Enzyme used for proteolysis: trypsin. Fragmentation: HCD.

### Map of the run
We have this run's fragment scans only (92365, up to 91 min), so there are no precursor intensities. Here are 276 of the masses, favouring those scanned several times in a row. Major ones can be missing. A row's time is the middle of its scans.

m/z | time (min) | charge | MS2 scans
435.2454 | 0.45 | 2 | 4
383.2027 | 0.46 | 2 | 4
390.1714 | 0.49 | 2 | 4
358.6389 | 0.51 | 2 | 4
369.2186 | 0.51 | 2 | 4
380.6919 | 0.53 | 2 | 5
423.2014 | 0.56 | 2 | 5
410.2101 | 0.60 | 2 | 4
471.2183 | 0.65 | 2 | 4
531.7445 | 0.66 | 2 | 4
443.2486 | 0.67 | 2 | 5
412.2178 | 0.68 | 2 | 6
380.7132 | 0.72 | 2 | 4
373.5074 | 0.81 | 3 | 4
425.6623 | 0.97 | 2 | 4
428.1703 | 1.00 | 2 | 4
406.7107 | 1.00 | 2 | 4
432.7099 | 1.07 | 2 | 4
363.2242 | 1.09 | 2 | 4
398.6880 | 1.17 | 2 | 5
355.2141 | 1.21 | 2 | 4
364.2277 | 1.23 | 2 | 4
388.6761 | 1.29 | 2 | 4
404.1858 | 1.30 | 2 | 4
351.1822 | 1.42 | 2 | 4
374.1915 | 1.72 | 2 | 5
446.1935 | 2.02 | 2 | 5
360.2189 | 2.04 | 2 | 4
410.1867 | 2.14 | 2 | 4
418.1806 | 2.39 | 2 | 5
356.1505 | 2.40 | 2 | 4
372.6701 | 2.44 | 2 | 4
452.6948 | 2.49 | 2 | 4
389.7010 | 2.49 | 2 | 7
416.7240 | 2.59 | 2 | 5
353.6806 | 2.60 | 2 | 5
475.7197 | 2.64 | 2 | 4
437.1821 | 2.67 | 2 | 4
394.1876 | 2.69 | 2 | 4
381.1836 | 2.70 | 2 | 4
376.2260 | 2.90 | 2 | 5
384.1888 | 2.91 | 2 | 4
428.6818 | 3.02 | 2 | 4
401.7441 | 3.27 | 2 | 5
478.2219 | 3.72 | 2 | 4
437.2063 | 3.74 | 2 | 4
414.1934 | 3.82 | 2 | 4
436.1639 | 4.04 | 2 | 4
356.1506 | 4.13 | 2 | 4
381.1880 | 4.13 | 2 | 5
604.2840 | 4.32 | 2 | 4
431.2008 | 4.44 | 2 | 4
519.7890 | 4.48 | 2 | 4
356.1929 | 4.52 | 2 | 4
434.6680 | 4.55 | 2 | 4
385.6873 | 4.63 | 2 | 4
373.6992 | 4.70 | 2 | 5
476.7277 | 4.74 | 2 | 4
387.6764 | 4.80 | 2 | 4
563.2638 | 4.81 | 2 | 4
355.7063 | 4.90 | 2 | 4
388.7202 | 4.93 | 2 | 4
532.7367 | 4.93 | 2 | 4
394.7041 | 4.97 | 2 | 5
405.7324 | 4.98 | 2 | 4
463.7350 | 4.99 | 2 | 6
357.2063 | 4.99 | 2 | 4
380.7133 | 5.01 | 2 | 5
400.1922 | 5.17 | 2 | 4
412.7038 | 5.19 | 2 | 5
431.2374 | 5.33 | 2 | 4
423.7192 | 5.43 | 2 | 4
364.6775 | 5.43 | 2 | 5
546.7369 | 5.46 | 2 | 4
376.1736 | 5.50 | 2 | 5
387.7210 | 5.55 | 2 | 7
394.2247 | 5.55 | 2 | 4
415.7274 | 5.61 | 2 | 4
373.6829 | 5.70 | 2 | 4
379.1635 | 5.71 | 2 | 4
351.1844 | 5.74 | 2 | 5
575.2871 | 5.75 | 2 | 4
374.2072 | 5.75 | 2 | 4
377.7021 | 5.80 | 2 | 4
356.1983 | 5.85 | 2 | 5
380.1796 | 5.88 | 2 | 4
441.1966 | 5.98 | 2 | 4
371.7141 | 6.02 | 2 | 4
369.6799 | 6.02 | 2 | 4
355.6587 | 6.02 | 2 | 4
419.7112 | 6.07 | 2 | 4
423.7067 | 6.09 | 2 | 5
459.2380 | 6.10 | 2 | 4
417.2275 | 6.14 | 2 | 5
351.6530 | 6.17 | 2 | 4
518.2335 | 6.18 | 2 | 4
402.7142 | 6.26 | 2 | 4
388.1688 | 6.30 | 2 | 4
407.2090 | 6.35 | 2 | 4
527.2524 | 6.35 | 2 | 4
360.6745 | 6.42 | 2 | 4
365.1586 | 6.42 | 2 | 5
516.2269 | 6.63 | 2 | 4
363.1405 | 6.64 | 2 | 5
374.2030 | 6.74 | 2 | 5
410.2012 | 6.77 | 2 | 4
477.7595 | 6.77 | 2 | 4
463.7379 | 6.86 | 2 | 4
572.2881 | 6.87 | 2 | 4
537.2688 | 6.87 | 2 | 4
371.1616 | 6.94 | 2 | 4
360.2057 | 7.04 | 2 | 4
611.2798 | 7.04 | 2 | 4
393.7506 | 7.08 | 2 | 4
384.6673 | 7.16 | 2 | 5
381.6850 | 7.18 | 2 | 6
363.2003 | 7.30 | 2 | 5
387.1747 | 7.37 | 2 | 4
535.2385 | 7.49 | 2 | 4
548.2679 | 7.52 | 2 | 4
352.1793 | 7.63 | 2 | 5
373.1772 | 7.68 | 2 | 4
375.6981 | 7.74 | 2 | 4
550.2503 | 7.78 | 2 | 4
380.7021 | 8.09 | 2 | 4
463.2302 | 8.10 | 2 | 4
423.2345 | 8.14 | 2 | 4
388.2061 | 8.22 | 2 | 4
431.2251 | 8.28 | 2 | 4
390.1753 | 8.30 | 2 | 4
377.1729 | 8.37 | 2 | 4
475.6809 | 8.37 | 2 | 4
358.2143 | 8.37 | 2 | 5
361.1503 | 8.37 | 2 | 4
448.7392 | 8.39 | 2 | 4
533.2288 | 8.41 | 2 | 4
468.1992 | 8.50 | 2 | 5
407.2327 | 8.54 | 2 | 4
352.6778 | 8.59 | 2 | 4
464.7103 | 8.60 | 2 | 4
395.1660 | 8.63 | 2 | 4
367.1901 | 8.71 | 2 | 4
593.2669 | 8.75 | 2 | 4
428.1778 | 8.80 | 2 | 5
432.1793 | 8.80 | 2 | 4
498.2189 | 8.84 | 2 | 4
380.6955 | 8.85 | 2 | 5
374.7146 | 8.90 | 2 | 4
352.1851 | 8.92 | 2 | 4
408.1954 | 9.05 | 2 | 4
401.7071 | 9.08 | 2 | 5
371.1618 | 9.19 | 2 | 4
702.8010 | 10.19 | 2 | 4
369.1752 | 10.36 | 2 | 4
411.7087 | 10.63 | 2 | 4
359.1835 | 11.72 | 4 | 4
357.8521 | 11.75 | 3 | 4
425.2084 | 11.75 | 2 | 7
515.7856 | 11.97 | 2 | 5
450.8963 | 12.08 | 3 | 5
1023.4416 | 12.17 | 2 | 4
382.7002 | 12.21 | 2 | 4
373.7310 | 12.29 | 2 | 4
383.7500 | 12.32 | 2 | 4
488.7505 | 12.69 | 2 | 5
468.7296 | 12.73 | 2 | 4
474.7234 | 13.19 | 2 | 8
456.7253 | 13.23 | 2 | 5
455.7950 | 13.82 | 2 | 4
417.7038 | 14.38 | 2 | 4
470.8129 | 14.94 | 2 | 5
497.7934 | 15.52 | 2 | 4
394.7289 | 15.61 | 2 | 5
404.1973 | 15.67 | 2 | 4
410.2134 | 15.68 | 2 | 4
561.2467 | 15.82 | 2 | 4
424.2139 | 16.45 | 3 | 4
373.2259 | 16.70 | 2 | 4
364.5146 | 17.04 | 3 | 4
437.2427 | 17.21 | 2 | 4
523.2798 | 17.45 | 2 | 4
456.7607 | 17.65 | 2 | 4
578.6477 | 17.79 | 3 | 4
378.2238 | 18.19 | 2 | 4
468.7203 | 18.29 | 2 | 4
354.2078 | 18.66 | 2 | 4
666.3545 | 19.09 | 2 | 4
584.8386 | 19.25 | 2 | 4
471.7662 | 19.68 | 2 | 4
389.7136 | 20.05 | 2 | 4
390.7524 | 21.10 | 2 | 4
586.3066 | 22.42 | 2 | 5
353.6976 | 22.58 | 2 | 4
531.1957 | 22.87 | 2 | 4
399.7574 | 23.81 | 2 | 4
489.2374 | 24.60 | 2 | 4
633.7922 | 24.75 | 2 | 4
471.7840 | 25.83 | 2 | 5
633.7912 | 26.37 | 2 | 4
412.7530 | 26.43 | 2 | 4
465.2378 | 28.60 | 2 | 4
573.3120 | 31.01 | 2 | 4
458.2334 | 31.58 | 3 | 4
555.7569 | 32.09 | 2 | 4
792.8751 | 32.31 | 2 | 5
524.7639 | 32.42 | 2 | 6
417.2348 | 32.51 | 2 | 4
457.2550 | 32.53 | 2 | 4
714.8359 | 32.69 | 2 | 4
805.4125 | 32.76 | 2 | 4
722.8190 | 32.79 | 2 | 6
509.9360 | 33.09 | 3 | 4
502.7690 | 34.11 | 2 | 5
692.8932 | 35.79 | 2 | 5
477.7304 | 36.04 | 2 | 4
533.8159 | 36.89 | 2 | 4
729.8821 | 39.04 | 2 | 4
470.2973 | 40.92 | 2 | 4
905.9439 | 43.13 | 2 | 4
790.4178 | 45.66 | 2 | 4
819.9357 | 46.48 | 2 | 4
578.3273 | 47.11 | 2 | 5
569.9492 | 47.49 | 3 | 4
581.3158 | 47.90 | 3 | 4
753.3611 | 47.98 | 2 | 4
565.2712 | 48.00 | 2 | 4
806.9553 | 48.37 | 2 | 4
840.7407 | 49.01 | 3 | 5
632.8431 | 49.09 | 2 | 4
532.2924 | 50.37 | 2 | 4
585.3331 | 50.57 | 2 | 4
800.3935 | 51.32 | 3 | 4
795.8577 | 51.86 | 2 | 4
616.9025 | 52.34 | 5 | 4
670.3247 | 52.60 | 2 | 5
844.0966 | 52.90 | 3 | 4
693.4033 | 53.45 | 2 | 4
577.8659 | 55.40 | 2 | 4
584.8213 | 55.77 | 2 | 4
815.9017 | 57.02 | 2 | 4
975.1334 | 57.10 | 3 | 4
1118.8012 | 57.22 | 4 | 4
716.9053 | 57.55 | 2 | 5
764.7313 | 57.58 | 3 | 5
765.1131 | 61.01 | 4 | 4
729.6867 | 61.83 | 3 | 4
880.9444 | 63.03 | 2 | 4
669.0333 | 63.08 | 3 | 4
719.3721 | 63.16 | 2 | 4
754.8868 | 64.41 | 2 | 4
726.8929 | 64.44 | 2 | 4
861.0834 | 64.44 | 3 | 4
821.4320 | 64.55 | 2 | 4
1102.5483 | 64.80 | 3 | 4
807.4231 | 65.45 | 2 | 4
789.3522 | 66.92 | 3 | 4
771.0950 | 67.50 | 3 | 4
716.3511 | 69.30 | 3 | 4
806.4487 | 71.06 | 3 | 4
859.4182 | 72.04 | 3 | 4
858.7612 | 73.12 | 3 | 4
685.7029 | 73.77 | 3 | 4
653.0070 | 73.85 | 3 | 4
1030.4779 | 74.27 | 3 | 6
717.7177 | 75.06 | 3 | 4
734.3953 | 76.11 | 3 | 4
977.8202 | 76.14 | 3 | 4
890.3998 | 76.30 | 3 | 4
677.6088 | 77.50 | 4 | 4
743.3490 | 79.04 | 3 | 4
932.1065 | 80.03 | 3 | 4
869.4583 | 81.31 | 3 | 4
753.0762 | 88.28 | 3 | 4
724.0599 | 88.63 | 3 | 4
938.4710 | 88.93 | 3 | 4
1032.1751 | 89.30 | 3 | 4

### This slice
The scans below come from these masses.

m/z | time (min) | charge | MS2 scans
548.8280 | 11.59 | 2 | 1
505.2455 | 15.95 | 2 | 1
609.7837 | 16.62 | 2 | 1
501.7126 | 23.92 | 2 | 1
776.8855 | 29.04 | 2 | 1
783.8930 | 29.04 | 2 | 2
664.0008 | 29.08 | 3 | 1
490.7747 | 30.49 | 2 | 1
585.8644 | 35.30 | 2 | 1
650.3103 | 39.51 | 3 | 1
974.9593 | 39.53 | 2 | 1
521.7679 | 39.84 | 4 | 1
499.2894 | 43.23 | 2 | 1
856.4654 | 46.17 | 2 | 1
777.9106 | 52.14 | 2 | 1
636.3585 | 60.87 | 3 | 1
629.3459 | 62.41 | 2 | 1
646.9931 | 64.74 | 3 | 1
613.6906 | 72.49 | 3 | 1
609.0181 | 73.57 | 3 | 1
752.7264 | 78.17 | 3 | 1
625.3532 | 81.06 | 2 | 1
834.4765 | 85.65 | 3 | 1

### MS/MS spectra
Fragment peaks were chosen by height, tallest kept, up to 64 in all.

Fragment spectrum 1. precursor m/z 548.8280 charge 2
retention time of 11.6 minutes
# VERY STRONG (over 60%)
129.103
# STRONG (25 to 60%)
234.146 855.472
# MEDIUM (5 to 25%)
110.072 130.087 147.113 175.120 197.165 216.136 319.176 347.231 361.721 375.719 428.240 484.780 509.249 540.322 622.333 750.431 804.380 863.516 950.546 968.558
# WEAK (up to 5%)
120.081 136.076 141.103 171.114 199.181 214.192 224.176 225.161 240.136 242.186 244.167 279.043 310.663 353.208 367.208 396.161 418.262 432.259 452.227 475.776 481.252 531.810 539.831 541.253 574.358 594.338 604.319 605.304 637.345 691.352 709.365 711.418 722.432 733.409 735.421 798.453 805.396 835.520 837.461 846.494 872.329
Assigned peaks: 147.113 = y1+ +K, 234.146 = y2+ +S, 347.231 = y3+ +L, 574.358 = y5+ +NL, 711.418 = y6+ +H, 798.453 = y7+ +S, 855.472 = y8+ +G, 428.240 = y8++, 968.558 = y9+ +I, 484.780 = y9++, 242.186 = b2+ +KI, 637.345 = b6+, 319.176 = b6++, 750.431 = b7+ +L, 375.719 = b7++, 863.516 = b8+ +L, 432.259 = b8++, 950.546 = b9+ +S, 475.776 = b9++, 129.103 = y1-H2O+, 130.087 = y1-NH3+, 216.136 = y2-H2O+, 837.461 = y8-H2O+, 224.176 = b2-H2O+, 225.161 = b2-NH3+, 310.663 = b6-NH3++, 733.409 = b7-NH3+, 367.208 = b7-NH3++, 846.494 = b8-NH3+, 214.192 = a2+, 722.432 = a7+, 835.520 = a8+, 539.831 = prec-H2O++, 540.322 = prec-NH3++, 171.114 = int(IG), 452.227 = int(SHNL), 110.072 = immonium H
Proposed sequence: KIGSHNLLSK (confidence 99%)

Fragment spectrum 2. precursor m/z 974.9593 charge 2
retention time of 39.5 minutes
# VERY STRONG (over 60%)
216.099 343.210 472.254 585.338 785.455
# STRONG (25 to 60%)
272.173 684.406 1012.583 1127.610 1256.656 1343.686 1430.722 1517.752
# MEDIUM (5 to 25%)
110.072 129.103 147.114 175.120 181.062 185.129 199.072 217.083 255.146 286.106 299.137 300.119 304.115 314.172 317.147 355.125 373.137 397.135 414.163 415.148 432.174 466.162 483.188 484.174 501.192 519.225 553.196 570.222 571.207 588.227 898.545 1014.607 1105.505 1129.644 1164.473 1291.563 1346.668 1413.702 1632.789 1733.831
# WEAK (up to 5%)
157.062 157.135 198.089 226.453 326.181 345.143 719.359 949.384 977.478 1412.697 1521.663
Assigned peaks: 175.120 = y1+ +R, 272.173 = y2+ +P, 343.210 = y3+ +A, 472.254 = y4+ +E, 585.338 = y5+ +I, 684.406 = y6+ +V, 785.455 = y7+ +T, 898.545 = y8+ +I, 1012.583 = y9+ +N, 1127.610 = y10+ +D, 1256.656 = y11+ +E, 1343.686 = y12+ +S, 1430.722 = y13+ +S, 1517.752 = y14+ +S, 1632.789 = y15+ +D, 1733.831 = y16+ +T, 216.099 = b2+ +SQ, 317.147 = b3+ +T, 432.174 = b4+ +D, 1164.473 = b11+, 255.146 = y2-NH3+, 326.181 = y3-NH3+, 1412.697 = y13-H2O+, 1413.702 = y13-NH3+, 198.089 = b2-H2O+, 199.072 = b2-NH3+, 299.137 = b3-H2O+, 300.119 = b3-NH3+, 414.163 = b4-H2O+, 415.148 = b4-NH3+, 501.192 = b5-H2O+, 588.227 = b6-H2O+, 217.083 = int(TD), 286.106 = int(TDS-H2O), 304.115 = int(TDS), 314.172 = int(IEA), 345.143 = int(QTD)
Proposed sequence: SQTDSSSEDNITVIEAPR (confidence 99%)

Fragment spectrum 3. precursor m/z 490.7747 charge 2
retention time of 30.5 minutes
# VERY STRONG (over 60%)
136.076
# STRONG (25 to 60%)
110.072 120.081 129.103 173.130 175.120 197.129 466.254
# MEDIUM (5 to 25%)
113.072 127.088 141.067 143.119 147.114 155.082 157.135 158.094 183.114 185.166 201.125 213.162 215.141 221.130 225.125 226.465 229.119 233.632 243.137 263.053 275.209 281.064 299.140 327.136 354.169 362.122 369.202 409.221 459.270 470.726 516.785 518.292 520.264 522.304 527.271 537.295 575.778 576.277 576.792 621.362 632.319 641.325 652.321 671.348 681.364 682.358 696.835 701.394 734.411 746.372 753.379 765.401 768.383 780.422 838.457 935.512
Assigned peaks: 175.120 = y1+ +R, 518.292 = y4+ +ETL, 681.364 = y5+ +Y, 780.422 = y6+ +V, 201.125 = b2+ +SI, 158.094 = y1-NH3+, 183.114 = b2-H2O+, 173.130 = a2+, 136.076 = immonium Y
Proposed sequence: SIVYETLR (confidence 70%)

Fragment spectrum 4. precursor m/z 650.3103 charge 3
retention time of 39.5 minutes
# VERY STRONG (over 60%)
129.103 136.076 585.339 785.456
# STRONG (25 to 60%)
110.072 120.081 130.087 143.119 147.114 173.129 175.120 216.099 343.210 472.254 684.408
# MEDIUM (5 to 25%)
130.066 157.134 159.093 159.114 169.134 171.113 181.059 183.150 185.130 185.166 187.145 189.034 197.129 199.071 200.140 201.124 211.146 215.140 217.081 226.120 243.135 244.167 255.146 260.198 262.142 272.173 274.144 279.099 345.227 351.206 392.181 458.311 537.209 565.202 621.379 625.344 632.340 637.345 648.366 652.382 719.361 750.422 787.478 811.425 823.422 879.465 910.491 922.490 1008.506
The same neutral mass as scan 2, at another charge and at about the same time. Shared peaks include scan 2's b2+, y1+, y2+, y3+, y4+, y5+, y6+ and y7+.
Assigned peaks: 175.120 = y1+ +R, 272.173 = y2+ +P, 343.210 = y3+ +A, 472.254 = y4+ +E, 585.339 = y5+ +I, 684.408 = y6+ +V, 785.456 = y7+ +T, 216.099 = b2+ +SQ, 255.146 = y2-NH3+, 199.071 = b2-NH3+
Proposed sequence: SQTDSSSEDNITVIEAPR (confidence 90%)

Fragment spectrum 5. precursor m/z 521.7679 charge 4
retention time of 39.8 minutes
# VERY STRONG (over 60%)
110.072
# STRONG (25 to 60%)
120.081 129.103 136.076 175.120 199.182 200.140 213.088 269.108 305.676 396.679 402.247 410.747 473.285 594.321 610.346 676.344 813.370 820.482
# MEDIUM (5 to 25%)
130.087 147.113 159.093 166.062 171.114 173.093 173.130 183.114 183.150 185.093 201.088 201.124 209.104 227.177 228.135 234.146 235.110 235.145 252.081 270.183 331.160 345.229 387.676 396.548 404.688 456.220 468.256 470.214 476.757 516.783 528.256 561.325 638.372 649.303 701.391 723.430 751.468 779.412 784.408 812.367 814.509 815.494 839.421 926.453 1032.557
Assigned peaks: 175.120 = y1+ +R, 345.229 = y3+ +GL, 402.247 = y4+ +G, 473.285 = y5+ +A, 610.346 = y6+ +H, 305.676 = y6++, 723.430 = y7+ +I, 820.482 = y8+ +P, 410.747 = y8++, 468.256 = y9++ +D, 1032.557 = y10+ +P, 516.783 = y10++, 269.108 = b2+ +MH, 396.679 = b7++, 470.214 = b8++ +F, 387.676 = b7-H2O++, 171.114 = int(LG), 185.093 = int(PD-CO), 209.104 = int(HA), 213.088 = int(PD), 228.135 = int(GGL), 110.072 = immonium H, 120.081 = immonium F
Proposed sequence: MHTLGHDFIPDPIHAGGLR (confidence 99%)

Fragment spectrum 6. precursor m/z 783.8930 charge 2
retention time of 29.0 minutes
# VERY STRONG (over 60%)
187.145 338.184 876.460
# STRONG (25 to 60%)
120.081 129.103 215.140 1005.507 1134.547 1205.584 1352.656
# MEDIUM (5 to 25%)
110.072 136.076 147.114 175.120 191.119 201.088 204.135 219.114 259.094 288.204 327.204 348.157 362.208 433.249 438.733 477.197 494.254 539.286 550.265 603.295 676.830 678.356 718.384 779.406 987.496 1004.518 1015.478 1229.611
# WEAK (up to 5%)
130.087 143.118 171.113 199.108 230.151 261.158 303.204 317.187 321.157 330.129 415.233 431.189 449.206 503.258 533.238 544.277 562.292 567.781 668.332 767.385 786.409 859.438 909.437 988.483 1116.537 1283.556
Assigned peaks: none made
Proposed sequence: no peptide assigned

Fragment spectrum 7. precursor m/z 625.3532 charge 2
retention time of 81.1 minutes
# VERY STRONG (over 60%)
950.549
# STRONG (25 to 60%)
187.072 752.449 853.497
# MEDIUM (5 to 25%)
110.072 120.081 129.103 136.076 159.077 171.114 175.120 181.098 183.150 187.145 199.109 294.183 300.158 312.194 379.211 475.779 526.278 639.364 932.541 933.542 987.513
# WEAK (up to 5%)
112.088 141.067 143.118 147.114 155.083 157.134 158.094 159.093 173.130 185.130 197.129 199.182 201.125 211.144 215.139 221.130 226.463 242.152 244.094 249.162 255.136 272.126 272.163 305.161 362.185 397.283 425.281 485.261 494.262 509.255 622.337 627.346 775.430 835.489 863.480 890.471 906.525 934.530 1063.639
Assigned peaks: 175.120 = y1+ +R, 379.211 = y3+ +GF, 526.278 = y4+ +F, 639.364 = y5+ +L, 752.449 = y6+ +L, 853.497 = y7+ +T, 950.549 = y8+ +P, 475.779 = y8++, 1063.639 = y9+ +L, 187.072 = b2+ +DA, 300.158 = b3+ +L, 158.094 = y1-NH3+, 305.161 = y2-NH3+, 362.185 = y3-NH3+, 509.255 = y4-NH3+, 622.337 = y5-NH3+, 835.489 = y7-H2O+, 932.541 = y8-H2O+, 159.077 = a2+, 272.163 = a3+, 157.134 = int(AL-CO), 171.114 = int(PT-CO), 181.098 = int(PT-H2O), 183.150 = int(LP-CO), 185.130 = int(AL), 187.145 = int(TL-CO), 197.129 = int(TL-H2O), 199.109 = int(PT), 211.144 = int(LP), 215.139 = int(TL), 294.183 = int(LPT-H2O), 312.194 = int(LPT), 425.281 = int(LPTL), 112.088 = immonium R-NH3, 120.081 = immonium F, 933.542 = y8-H2O+ isotope
Proposed sequence: DALPTLLFGFR (confidence 99%)

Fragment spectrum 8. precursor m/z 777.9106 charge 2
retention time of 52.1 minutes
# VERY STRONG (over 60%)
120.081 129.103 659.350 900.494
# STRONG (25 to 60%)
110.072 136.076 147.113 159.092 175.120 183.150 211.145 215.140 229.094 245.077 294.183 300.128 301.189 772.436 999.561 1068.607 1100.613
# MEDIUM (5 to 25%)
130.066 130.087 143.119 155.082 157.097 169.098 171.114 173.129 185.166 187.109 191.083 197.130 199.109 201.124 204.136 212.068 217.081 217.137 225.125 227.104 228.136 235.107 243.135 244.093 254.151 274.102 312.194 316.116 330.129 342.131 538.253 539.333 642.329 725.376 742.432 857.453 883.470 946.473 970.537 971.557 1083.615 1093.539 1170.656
Assigned peaks: 175.120 = y1+ +R, 659.350 = y6+, 772.436 = y7+ +L, 900.494 = y8+ +Q, 999.561 = y9+ +V, 1100.613 = y10+ +T, 245.077 = b2+ +DE, 342.131 = b3+ +P, 642.329 = y6-NH3+, 883.470 = y8-NH3+, 538.253 = b5-H2O+, 217.081 = a2+, 294.183 = int(PLT-H2O), 312.194 = int(PLT)
Proposed sequence: DEPLTVQLPGTQTR (confidence 99%)

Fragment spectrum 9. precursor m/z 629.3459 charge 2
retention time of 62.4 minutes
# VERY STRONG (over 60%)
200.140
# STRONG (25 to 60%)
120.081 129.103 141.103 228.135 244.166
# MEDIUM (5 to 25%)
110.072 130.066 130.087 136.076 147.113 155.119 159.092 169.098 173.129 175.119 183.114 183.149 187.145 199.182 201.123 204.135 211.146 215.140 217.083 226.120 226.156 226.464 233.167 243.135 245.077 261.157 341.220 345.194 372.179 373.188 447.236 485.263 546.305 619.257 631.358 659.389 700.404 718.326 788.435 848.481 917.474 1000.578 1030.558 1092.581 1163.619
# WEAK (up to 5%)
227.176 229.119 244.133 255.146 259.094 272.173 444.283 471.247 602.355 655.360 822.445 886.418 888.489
Assigned peaks: 147.113 = y1+ +K, 261.157 = y2+ +N, 447.236 = y3+ +W, 546.305 = y4+ +V, 659.389 = y5+ +I, 788.435 = y6+ +E, 917.474 = y7+ +E, 1030.558 = y8+ +L, 228.135 = b2+ +NI, 341.220 = b3+ +L, 129.103 = y1-H2O+, 130.087 = y1-NH3+, 244.133 = y2-NH3+, 200.140 = a2+, 372.179 = int(LEE), 471.247 = int(EEIV), 485.263 = int(ILEE), 159.092 = immonium W
Proposed sequence: NILEEIVWNK (confidence 99%)

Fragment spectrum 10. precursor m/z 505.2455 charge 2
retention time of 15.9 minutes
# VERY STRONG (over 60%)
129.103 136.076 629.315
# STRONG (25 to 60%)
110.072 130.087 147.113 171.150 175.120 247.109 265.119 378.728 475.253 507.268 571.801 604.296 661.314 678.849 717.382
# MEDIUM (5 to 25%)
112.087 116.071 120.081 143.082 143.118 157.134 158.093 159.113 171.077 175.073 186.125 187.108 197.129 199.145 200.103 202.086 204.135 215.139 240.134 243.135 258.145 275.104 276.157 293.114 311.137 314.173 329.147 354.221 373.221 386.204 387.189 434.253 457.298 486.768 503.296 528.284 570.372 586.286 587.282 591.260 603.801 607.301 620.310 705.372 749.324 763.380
Assigned peaks: 147.113 = y1+ +K, 276.157 = y2+ +E, 475.253 = y4+ +AQ, 604.296 = y5+ +E, 717.382 = y6+ +L, 293.114 = b2+ +EY, 129.103 = y1-H2O+, 130.087 = y1-NH3+, 258.145 = y2-H2O+, 386.204 = y3-H2O+, 387.189 = y3-NH3+, 586.286 = y5-H2O+, 275.104 = b2-H2O+, 265.119 = a2+, 311.137 = int(EAQ-H2O), 314.173 = int(LEA), 329.147 = int(EAQ), 136.076 = immonium Y
Proposed sequence: EYLEAQEK (confidence 98%)

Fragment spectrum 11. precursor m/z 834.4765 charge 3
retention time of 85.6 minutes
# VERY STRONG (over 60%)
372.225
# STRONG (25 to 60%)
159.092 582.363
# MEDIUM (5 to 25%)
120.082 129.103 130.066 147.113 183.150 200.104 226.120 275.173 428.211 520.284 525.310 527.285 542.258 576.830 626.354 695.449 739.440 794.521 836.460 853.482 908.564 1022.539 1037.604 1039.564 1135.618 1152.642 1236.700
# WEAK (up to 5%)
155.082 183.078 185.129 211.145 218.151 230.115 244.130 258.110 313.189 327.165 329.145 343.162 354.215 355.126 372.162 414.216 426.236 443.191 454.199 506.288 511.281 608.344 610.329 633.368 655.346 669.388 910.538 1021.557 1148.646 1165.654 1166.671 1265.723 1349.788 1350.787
Assigned peaks: none made
Proposed sequence: not identified

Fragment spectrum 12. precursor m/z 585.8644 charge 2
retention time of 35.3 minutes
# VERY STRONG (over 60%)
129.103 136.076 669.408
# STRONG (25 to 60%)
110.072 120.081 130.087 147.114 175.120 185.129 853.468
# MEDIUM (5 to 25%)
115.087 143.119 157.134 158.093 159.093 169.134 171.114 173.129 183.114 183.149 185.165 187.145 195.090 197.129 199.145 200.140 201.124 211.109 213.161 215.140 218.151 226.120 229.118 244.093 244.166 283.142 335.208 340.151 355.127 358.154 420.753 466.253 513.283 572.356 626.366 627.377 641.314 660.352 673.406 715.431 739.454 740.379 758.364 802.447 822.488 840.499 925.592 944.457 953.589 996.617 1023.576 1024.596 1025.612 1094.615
Assigned peaks: 147.114 = y1+ +K, 218.151 = y2+ +A, 513.283 = b4+, 626.366 = b5+ +L, 739.454 = b6+ +I, 840.499 = b7+ +T, 420.753 = b7++, 953.589 = b8+ +L, 129.103 = y1-H2O+, 130.087 = y1-NH3+, 200.140 = y2-H2O+, 201.124 = y2-NH3+, 996.617 = y9-H2O+, 822.488 = b7-H2O+, 925.592 = a8+
Proposed sequence: RLENLITLAK (confidence 99%)

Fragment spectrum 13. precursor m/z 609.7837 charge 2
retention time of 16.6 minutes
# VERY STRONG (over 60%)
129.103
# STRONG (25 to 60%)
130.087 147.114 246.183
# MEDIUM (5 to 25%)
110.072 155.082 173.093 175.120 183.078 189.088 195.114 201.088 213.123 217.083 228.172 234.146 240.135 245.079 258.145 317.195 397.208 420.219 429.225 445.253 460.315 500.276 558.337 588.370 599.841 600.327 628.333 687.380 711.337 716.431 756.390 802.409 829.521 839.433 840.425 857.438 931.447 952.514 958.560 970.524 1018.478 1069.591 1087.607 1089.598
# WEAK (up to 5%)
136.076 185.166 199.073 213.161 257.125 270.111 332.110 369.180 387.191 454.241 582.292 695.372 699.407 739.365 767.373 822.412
Assigned peaks: 175.120 = y1+ +R, 317.195 = y3+ +AA, 445.253 = y4+ +Q, 558.337 = y5+ +I, 687.380 = y6+ +E, 802.409 = y7+ +D, 931.447 = y8+ +E, 1018.478 = y9+ +S, 201.088 = b2+ +EA, 183.078 = b2-H2O+, 270.111 = b3-H2O+, 173.093 = a2+, 332.110 = int(SED)
Proposed sequence: EASEDEIQAAR (confidence 99%)
Likely interfering peptide: KEELQQTIVK (2+), giving 147.114 = y1+, 246.183 = y2+, 258.145 = b2+, 387.191 = b3+, 460.315 = y4+, 500.276 = b4+, 588.370 = y5+, 628.333 = b5+, 716.431 = y6+, 756.390 = b6+, 829.521 = y7+, 857.438 = b7+, 958.560 = y8+, 970.524 = b8+, 1069.591 = b9+, 1087.607 = y9+

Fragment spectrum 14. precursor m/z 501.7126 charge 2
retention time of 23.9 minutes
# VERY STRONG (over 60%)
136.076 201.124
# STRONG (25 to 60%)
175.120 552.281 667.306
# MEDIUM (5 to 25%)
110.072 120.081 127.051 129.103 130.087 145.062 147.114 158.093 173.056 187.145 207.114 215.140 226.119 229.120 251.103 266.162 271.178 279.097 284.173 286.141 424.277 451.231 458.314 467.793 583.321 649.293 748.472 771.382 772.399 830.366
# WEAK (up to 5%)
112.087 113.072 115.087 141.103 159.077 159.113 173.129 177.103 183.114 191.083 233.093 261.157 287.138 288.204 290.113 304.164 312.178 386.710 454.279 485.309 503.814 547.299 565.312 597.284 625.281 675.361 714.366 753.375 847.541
Assigned peaks: 175.120 = y1+ +R, 304.164 = y2+ +E, 451.231 = y3+ +F, 552.281 = y4+ +T, 667.306 = y5+ +D, 830.366 = y6+ +Y, 173.056 = b2+ +GD, 158.093 = y1-NH3+, 287.138 = y2-NH3+, 649.293 = y5-H2O+, 145.062 = a2+, 112.087 = immonium R-NH3, 120.081 = immonium F, 136.076 = immonium Y
Proposed sequence: GDYDTFER (confidence 99%)

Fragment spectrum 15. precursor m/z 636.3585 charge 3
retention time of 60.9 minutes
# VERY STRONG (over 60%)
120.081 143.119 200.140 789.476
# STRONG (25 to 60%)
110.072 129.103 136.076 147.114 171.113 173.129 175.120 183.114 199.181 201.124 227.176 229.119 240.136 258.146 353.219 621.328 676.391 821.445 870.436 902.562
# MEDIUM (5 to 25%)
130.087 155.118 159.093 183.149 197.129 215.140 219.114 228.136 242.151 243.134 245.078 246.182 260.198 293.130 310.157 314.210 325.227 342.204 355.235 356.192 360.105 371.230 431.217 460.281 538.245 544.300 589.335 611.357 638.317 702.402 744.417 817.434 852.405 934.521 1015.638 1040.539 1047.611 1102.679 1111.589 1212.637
Assigned peaks: 147.114 = y1+ +K, 260.198 = y2+ +L, 611.357 = y5+ +HVD, 870.436 = y8+ +GSD, 1040.539 = y10+ +GI, 1111.589 = y11+ +A, 1212.637 = y12+ +T, 228.136 = b2+ +NL, 356.192 = b3+ +Q, 129.103 = y1-H2O+, 130.087 = y1-NH3+, 200.140 = a2+, 110.072 = immonium H
Proposed sequence: NLQLLLTAGIGSDHVDLK (confidence 99%)
Likely interfering peptide: GISLILSTEIVK (2+), giving 171.113 = b2+, 246.182 = y2+, 258.146 = b3+, 371.230 = b4+, 676.391 = y6+, 789.476 = y7+, 902.562 = y8+, 1015.638 = y9+, 1102.679 = y10+

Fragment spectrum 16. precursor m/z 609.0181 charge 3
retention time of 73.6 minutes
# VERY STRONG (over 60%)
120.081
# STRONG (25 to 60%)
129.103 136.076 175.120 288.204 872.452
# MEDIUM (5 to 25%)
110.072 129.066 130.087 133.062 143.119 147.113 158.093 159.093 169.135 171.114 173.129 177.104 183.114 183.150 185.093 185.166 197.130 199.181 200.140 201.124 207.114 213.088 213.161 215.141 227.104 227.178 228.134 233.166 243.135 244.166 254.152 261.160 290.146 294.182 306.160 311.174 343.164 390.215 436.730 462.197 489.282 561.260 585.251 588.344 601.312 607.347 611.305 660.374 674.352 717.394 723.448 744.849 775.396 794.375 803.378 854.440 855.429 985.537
Assigned peaks: 175.120 = y1+ +R, 288.204 = y2+ +I, 660.374 = y6+, 775.396 = y7+ +D, 872.452 = y8+ +P, 436.730 = y8++, 985.537 = y9+ +L, 213.161 = b2+ +VI, 158.093 = y1-NH3+, 854.440 = y8-H2O+, 855.429 = y8-NH3+, 723.448 = b8-H2O+, 185.166 = a2+, 585.251 = int(PDGTVD)
Proposed sequence: VIGTLLGSVLPDGTVDIR (confidence 90%)

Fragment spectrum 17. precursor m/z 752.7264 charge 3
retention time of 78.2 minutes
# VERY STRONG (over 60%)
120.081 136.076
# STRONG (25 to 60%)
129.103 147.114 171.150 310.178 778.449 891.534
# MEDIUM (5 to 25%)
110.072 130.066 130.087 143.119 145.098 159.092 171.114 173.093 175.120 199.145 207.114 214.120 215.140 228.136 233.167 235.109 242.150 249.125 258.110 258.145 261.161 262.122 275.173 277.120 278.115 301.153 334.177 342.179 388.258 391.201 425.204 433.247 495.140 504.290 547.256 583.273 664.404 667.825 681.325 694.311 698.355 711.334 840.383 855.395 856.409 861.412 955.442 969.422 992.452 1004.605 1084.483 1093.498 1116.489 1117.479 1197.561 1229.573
Assigned peaks: 147.114 = y1+ +K, 275.173 = y2+ +Q, 388.258 = y3+ +L, 664.404 = y5+ +YL, 778.449 = y6+ +N, 891.534 = y7+ +I, 214.120 = b2+ +VN, 342.179 = b3+ +Q, 698.355 = b7+, 861.412 = b8+ +Y, 129.103 = y1-H2O+, 130.087 = y1-NH3+, 258.145 = y2-NH3+, 681.325 = b7-NH3+, 228.136 = int(GVA), 334.177 = int(VAY), 391.201 = int(INY), 136.076 = immonium Y
Proposed sequence: VNQEGVAYYNNLINYLLQK (confidence 99%)

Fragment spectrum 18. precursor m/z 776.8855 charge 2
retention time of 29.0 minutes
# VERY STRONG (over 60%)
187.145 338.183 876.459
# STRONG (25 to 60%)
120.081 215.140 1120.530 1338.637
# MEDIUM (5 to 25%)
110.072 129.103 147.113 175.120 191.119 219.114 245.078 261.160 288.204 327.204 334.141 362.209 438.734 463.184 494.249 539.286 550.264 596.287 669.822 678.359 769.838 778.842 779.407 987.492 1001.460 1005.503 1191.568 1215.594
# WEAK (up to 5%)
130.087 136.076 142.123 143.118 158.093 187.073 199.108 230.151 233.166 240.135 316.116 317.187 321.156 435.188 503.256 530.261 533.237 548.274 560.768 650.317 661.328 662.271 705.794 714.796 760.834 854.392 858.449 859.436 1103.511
Assigned peaks: 175.120 = y1+ +R, 338.183 = y2+ +Y, 550.264 = y4+ +PD, 678.359 = y5+ +K, 779.407 = y6+ +T, 876.459 = y7+ +P, 438.734 = y7++, 1005.503 = y8+ +E, 503.256 = y8++, 1120.530 = y9+ +D, 560.768 = y9++, 1191.568 = y10+ +A, 596.287 = y10++, 1338.637 = y11+ +F, 669.822 = y11++, 215.140 = b2+ +TI, 362.209 = b3+ +F, 548.274 = b5+ +AD, 1215.594 = b11+, 158.093 = y1-NH3+, 321.156 = y2-NH3+, 533.237 = y4-NH3+, 661.328 = y5-NH3+, 858.449 = y7-H2O+, 859.436 = y7-NH3+, 987.492 = y8-H2O+, 494.249 = y8-H2O++, 1103.511 = y9-NH3+, 530.261 = b5-H2O+, 187.145 = a2+, 187.073 = int(AD), 191.119 = int(FA-CO), 199.108 = int(PT), 219.114 = int(FA), 230.151 = int(TK), 233.166 = int(IF-CO), 245.078 = int(DE), 261.160 = int(IF), 316.116 = int(ADE), 327.204 = int(PTK), 334.141 = int(FAD), 463.184 = int(FADE), 539.286 = int(PTKPD), 120.081 = immonium F, 136.076 = immonium Y
Proposed sequence: TIFADEPTKPDYR (confidence 99%)

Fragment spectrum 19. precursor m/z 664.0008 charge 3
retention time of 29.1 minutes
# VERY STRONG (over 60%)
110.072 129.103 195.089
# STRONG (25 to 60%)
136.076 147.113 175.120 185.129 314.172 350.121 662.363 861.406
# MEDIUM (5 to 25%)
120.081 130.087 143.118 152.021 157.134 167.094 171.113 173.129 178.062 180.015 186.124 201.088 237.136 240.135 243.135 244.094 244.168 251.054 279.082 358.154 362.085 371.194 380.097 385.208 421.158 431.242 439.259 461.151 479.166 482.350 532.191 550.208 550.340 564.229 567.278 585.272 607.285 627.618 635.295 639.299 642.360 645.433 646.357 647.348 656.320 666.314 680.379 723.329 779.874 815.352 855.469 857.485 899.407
Assigned peaks: 147.113 = y1+ +K, 167.094 = y3++ +GE, 815.352 = y7+, 607.285 = y11++, 567.278 = b6+, 680.379 = b7+ +L, 129.103 = y1-H2O+, 130.087 = y1-NH3+, 662.363 = b7-H2O+, 110.072 = immonium H
Proposed sequence: SATAHVLPALDVSHEEGEK (confidence 90%)

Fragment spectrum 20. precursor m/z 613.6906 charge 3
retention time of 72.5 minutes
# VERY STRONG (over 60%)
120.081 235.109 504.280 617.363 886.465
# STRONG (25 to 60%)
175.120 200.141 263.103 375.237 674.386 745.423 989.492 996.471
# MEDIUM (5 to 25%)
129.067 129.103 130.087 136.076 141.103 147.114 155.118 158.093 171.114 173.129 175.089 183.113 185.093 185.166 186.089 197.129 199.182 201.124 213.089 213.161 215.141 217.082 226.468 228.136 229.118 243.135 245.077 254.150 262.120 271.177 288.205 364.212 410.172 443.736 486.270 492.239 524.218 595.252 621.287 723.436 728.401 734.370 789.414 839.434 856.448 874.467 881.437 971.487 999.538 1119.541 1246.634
Assigned peaks: none made
Proposed sequence: no reliable match

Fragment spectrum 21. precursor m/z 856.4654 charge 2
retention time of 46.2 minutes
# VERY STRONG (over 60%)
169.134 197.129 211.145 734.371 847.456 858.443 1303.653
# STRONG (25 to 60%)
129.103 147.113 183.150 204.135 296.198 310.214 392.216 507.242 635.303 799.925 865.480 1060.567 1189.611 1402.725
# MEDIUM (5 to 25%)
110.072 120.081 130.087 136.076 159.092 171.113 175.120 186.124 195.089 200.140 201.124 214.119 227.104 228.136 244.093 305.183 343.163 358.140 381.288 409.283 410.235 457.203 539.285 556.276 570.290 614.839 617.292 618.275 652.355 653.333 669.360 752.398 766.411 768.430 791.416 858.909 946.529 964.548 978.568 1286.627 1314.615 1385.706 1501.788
Assigned peaks: 147.113 = y1+ +K, 204.135 = y2+ +G, 305.183 = y3+ +T, 392.216 = y4+ +S, 507.242 = y5+ +D, 635.303 = y6+ +Q, 734.371 = y7+ +V, 847.456 = y8+ +I, 946.529 = y9+ +V, 1060.567 = y10+ +N, 1189.611 = y11+ +E, 1303.653 = y12+ +N, 1402.725 = y13+ +V, 1501.788 = y14+ +V, 799.925 = y15++ +P, 211.145 = b2+ +IP, 310.214 = b3+ +V, 409.283 = b4+ +V, 766.411 = b7+ +NEN, 865.480 = b8+ +V, 978.568 = b9+ +I, 129.103 = y1-H2O+, 130.087 = y1-NH3+, 186.124 = y2-H2O+, 617.292 = y6-H2O+, 618.275 = y6-NH3+, 1286.627 = y12-NH3+, 1385.706 = y13-NH3+, 791.416 = y15-NH3++, 183.150 = a2+, 381.288 = a4+, 169.134 = int(PV-CO), 197.129 = int(PV), 200.140 = int(VQ-CO), 214.119 = int(VN), 228.136 = int(VQ), 244.093 = int(NE), 296.198 = int(PVV), 343.163 = int(VNE), 457.203 = int(VNEN), 539.285 = int(PVVNE)
Proposed sequence: IPVVNENVIVQDSTGK (confidence 99%)

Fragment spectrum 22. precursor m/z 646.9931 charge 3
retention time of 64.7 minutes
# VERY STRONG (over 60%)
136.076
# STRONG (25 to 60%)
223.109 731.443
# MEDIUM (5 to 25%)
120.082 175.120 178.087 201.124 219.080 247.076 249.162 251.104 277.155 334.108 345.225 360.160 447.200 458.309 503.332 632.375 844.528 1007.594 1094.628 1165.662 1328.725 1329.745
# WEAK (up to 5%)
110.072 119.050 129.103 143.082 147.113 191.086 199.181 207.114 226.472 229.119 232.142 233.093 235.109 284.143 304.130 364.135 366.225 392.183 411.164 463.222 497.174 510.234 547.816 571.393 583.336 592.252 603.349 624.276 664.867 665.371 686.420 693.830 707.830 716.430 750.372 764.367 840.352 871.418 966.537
Assigned peaks: 147.113 = y1+ +K, 503.332 = y4+ +SLR, 632.375 = y5+ +E, 731.443 = y6+ +V, 366.225 = y6++, 844.528 = y7+ +I, 1007.594 = y8+ +Y, 1094.628 = y9+ +S, 547.816 = y9++, 1165.662 = y10+ +A, 583.336 = y10++, 1328.725 = y11+ +Y, 664.867 = y11++, 251.104 = b2+ +YS, 497.174 = b4+ +MD, 129.103 = y1-H2O+, 233.093 = b2-H2O+, 364.135 = b3-H2O+, 592.252 = b5-H2O+, 223.109 = a2+, 191.086 = int(SM-CO), 201.124 = int(SL), 207.114 = int(YA-CO), 219.080 = int(SM), 229.119 = int(DL), 235.109 = int(YA), 247.076 = int(MD), 249.162 = int(LY-CO), 277.155 = int(LY), 334.108 = int(SMD), 360.160 = int(MDL), 392.183 = int(DLY), 463.222 = int(DLYA), 136.076 = immonium Y, 665.371 = y11++ isotope
Proposed sequence: YSMDLYASYIVESLRK picked at isotope +1 (confidence 99%)

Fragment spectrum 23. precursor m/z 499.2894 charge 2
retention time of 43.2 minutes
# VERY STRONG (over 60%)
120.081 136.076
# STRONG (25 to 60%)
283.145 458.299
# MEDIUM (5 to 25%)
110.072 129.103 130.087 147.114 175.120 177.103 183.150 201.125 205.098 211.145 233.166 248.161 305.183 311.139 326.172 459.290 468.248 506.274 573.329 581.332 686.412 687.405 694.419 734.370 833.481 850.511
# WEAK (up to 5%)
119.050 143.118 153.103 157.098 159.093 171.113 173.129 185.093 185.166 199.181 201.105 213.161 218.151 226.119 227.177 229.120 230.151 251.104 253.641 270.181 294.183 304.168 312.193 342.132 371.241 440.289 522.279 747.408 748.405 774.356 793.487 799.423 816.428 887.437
Assigned peaks: 147.114 = y1+ +K, 218.151 = y2+ +A, 305.183 = y3+ +S, 468.248 = y4+ +Y, 581.332 = y5+ +L, 694.419 = y6+ +I, 793.487 = y7+ +V, 850.511 = y8+ +G, 205.098 = b2+ +FG, 304.168 = b3+ +V, 129.103 = y1-H2O+, 130.087 = y1-NH3+, 201.125 = y2-NH3+, 833.481 = y8-NH3+, 177.103 = a2+, 157.098 = int(GV), 185.166 = int(VI-CO), 199.181 = int(IL-CO), 213.161 = int(VI), 227.177 = int(IL), 251.104 = int(YS), 270.181 = int(GVI), 120.081 = immonium F, 136.076 = immonium Y
Proposed sequence: FGVILYSAK (confidence 99%)

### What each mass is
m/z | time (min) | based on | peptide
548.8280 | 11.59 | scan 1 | KIGSHNLLSK
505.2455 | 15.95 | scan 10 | EYLEAQEK
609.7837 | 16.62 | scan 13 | EASEDEIQAAR
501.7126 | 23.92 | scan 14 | GDYDTFER
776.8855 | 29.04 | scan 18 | TIFADEPTKPDYR
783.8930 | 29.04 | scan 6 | no label
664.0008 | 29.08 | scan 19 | SATAHVLPALDVSHEEGEK
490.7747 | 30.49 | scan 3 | SIVYETLR (uncertain)
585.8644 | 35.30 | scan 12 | RLENLITLAK
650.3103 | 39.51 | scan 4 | SQTDSSSEDNITVIEAPR
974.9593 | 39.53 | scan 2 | SQTDSSSEDNITVIEAPR
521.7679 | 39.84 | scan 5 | MHTLGHDFIPDPIHAGGLR
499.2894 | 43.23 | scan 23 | FGVILYSAK
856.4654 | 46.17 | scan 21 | IPVVNENVIVQDSTGK
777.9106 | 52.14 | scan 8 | DEPLTVQLPGTQTR
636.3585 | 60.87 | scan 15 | NLQLLLTAGIGSDHVDLK
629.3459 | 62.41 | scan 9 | NILEEIVWNK
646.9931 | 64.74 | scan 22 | YSMDLYASYIVESLRK picked at isotope +1
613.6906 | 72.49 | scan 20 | no label
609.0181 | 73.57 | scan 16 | VIGTLLGSVLPDGTVDIR
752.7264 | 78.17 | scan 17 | VNQEGVAYYNNLINYLLQK
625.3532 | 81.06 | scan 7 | DALPTLLFGFR
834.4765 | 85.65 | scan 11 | no label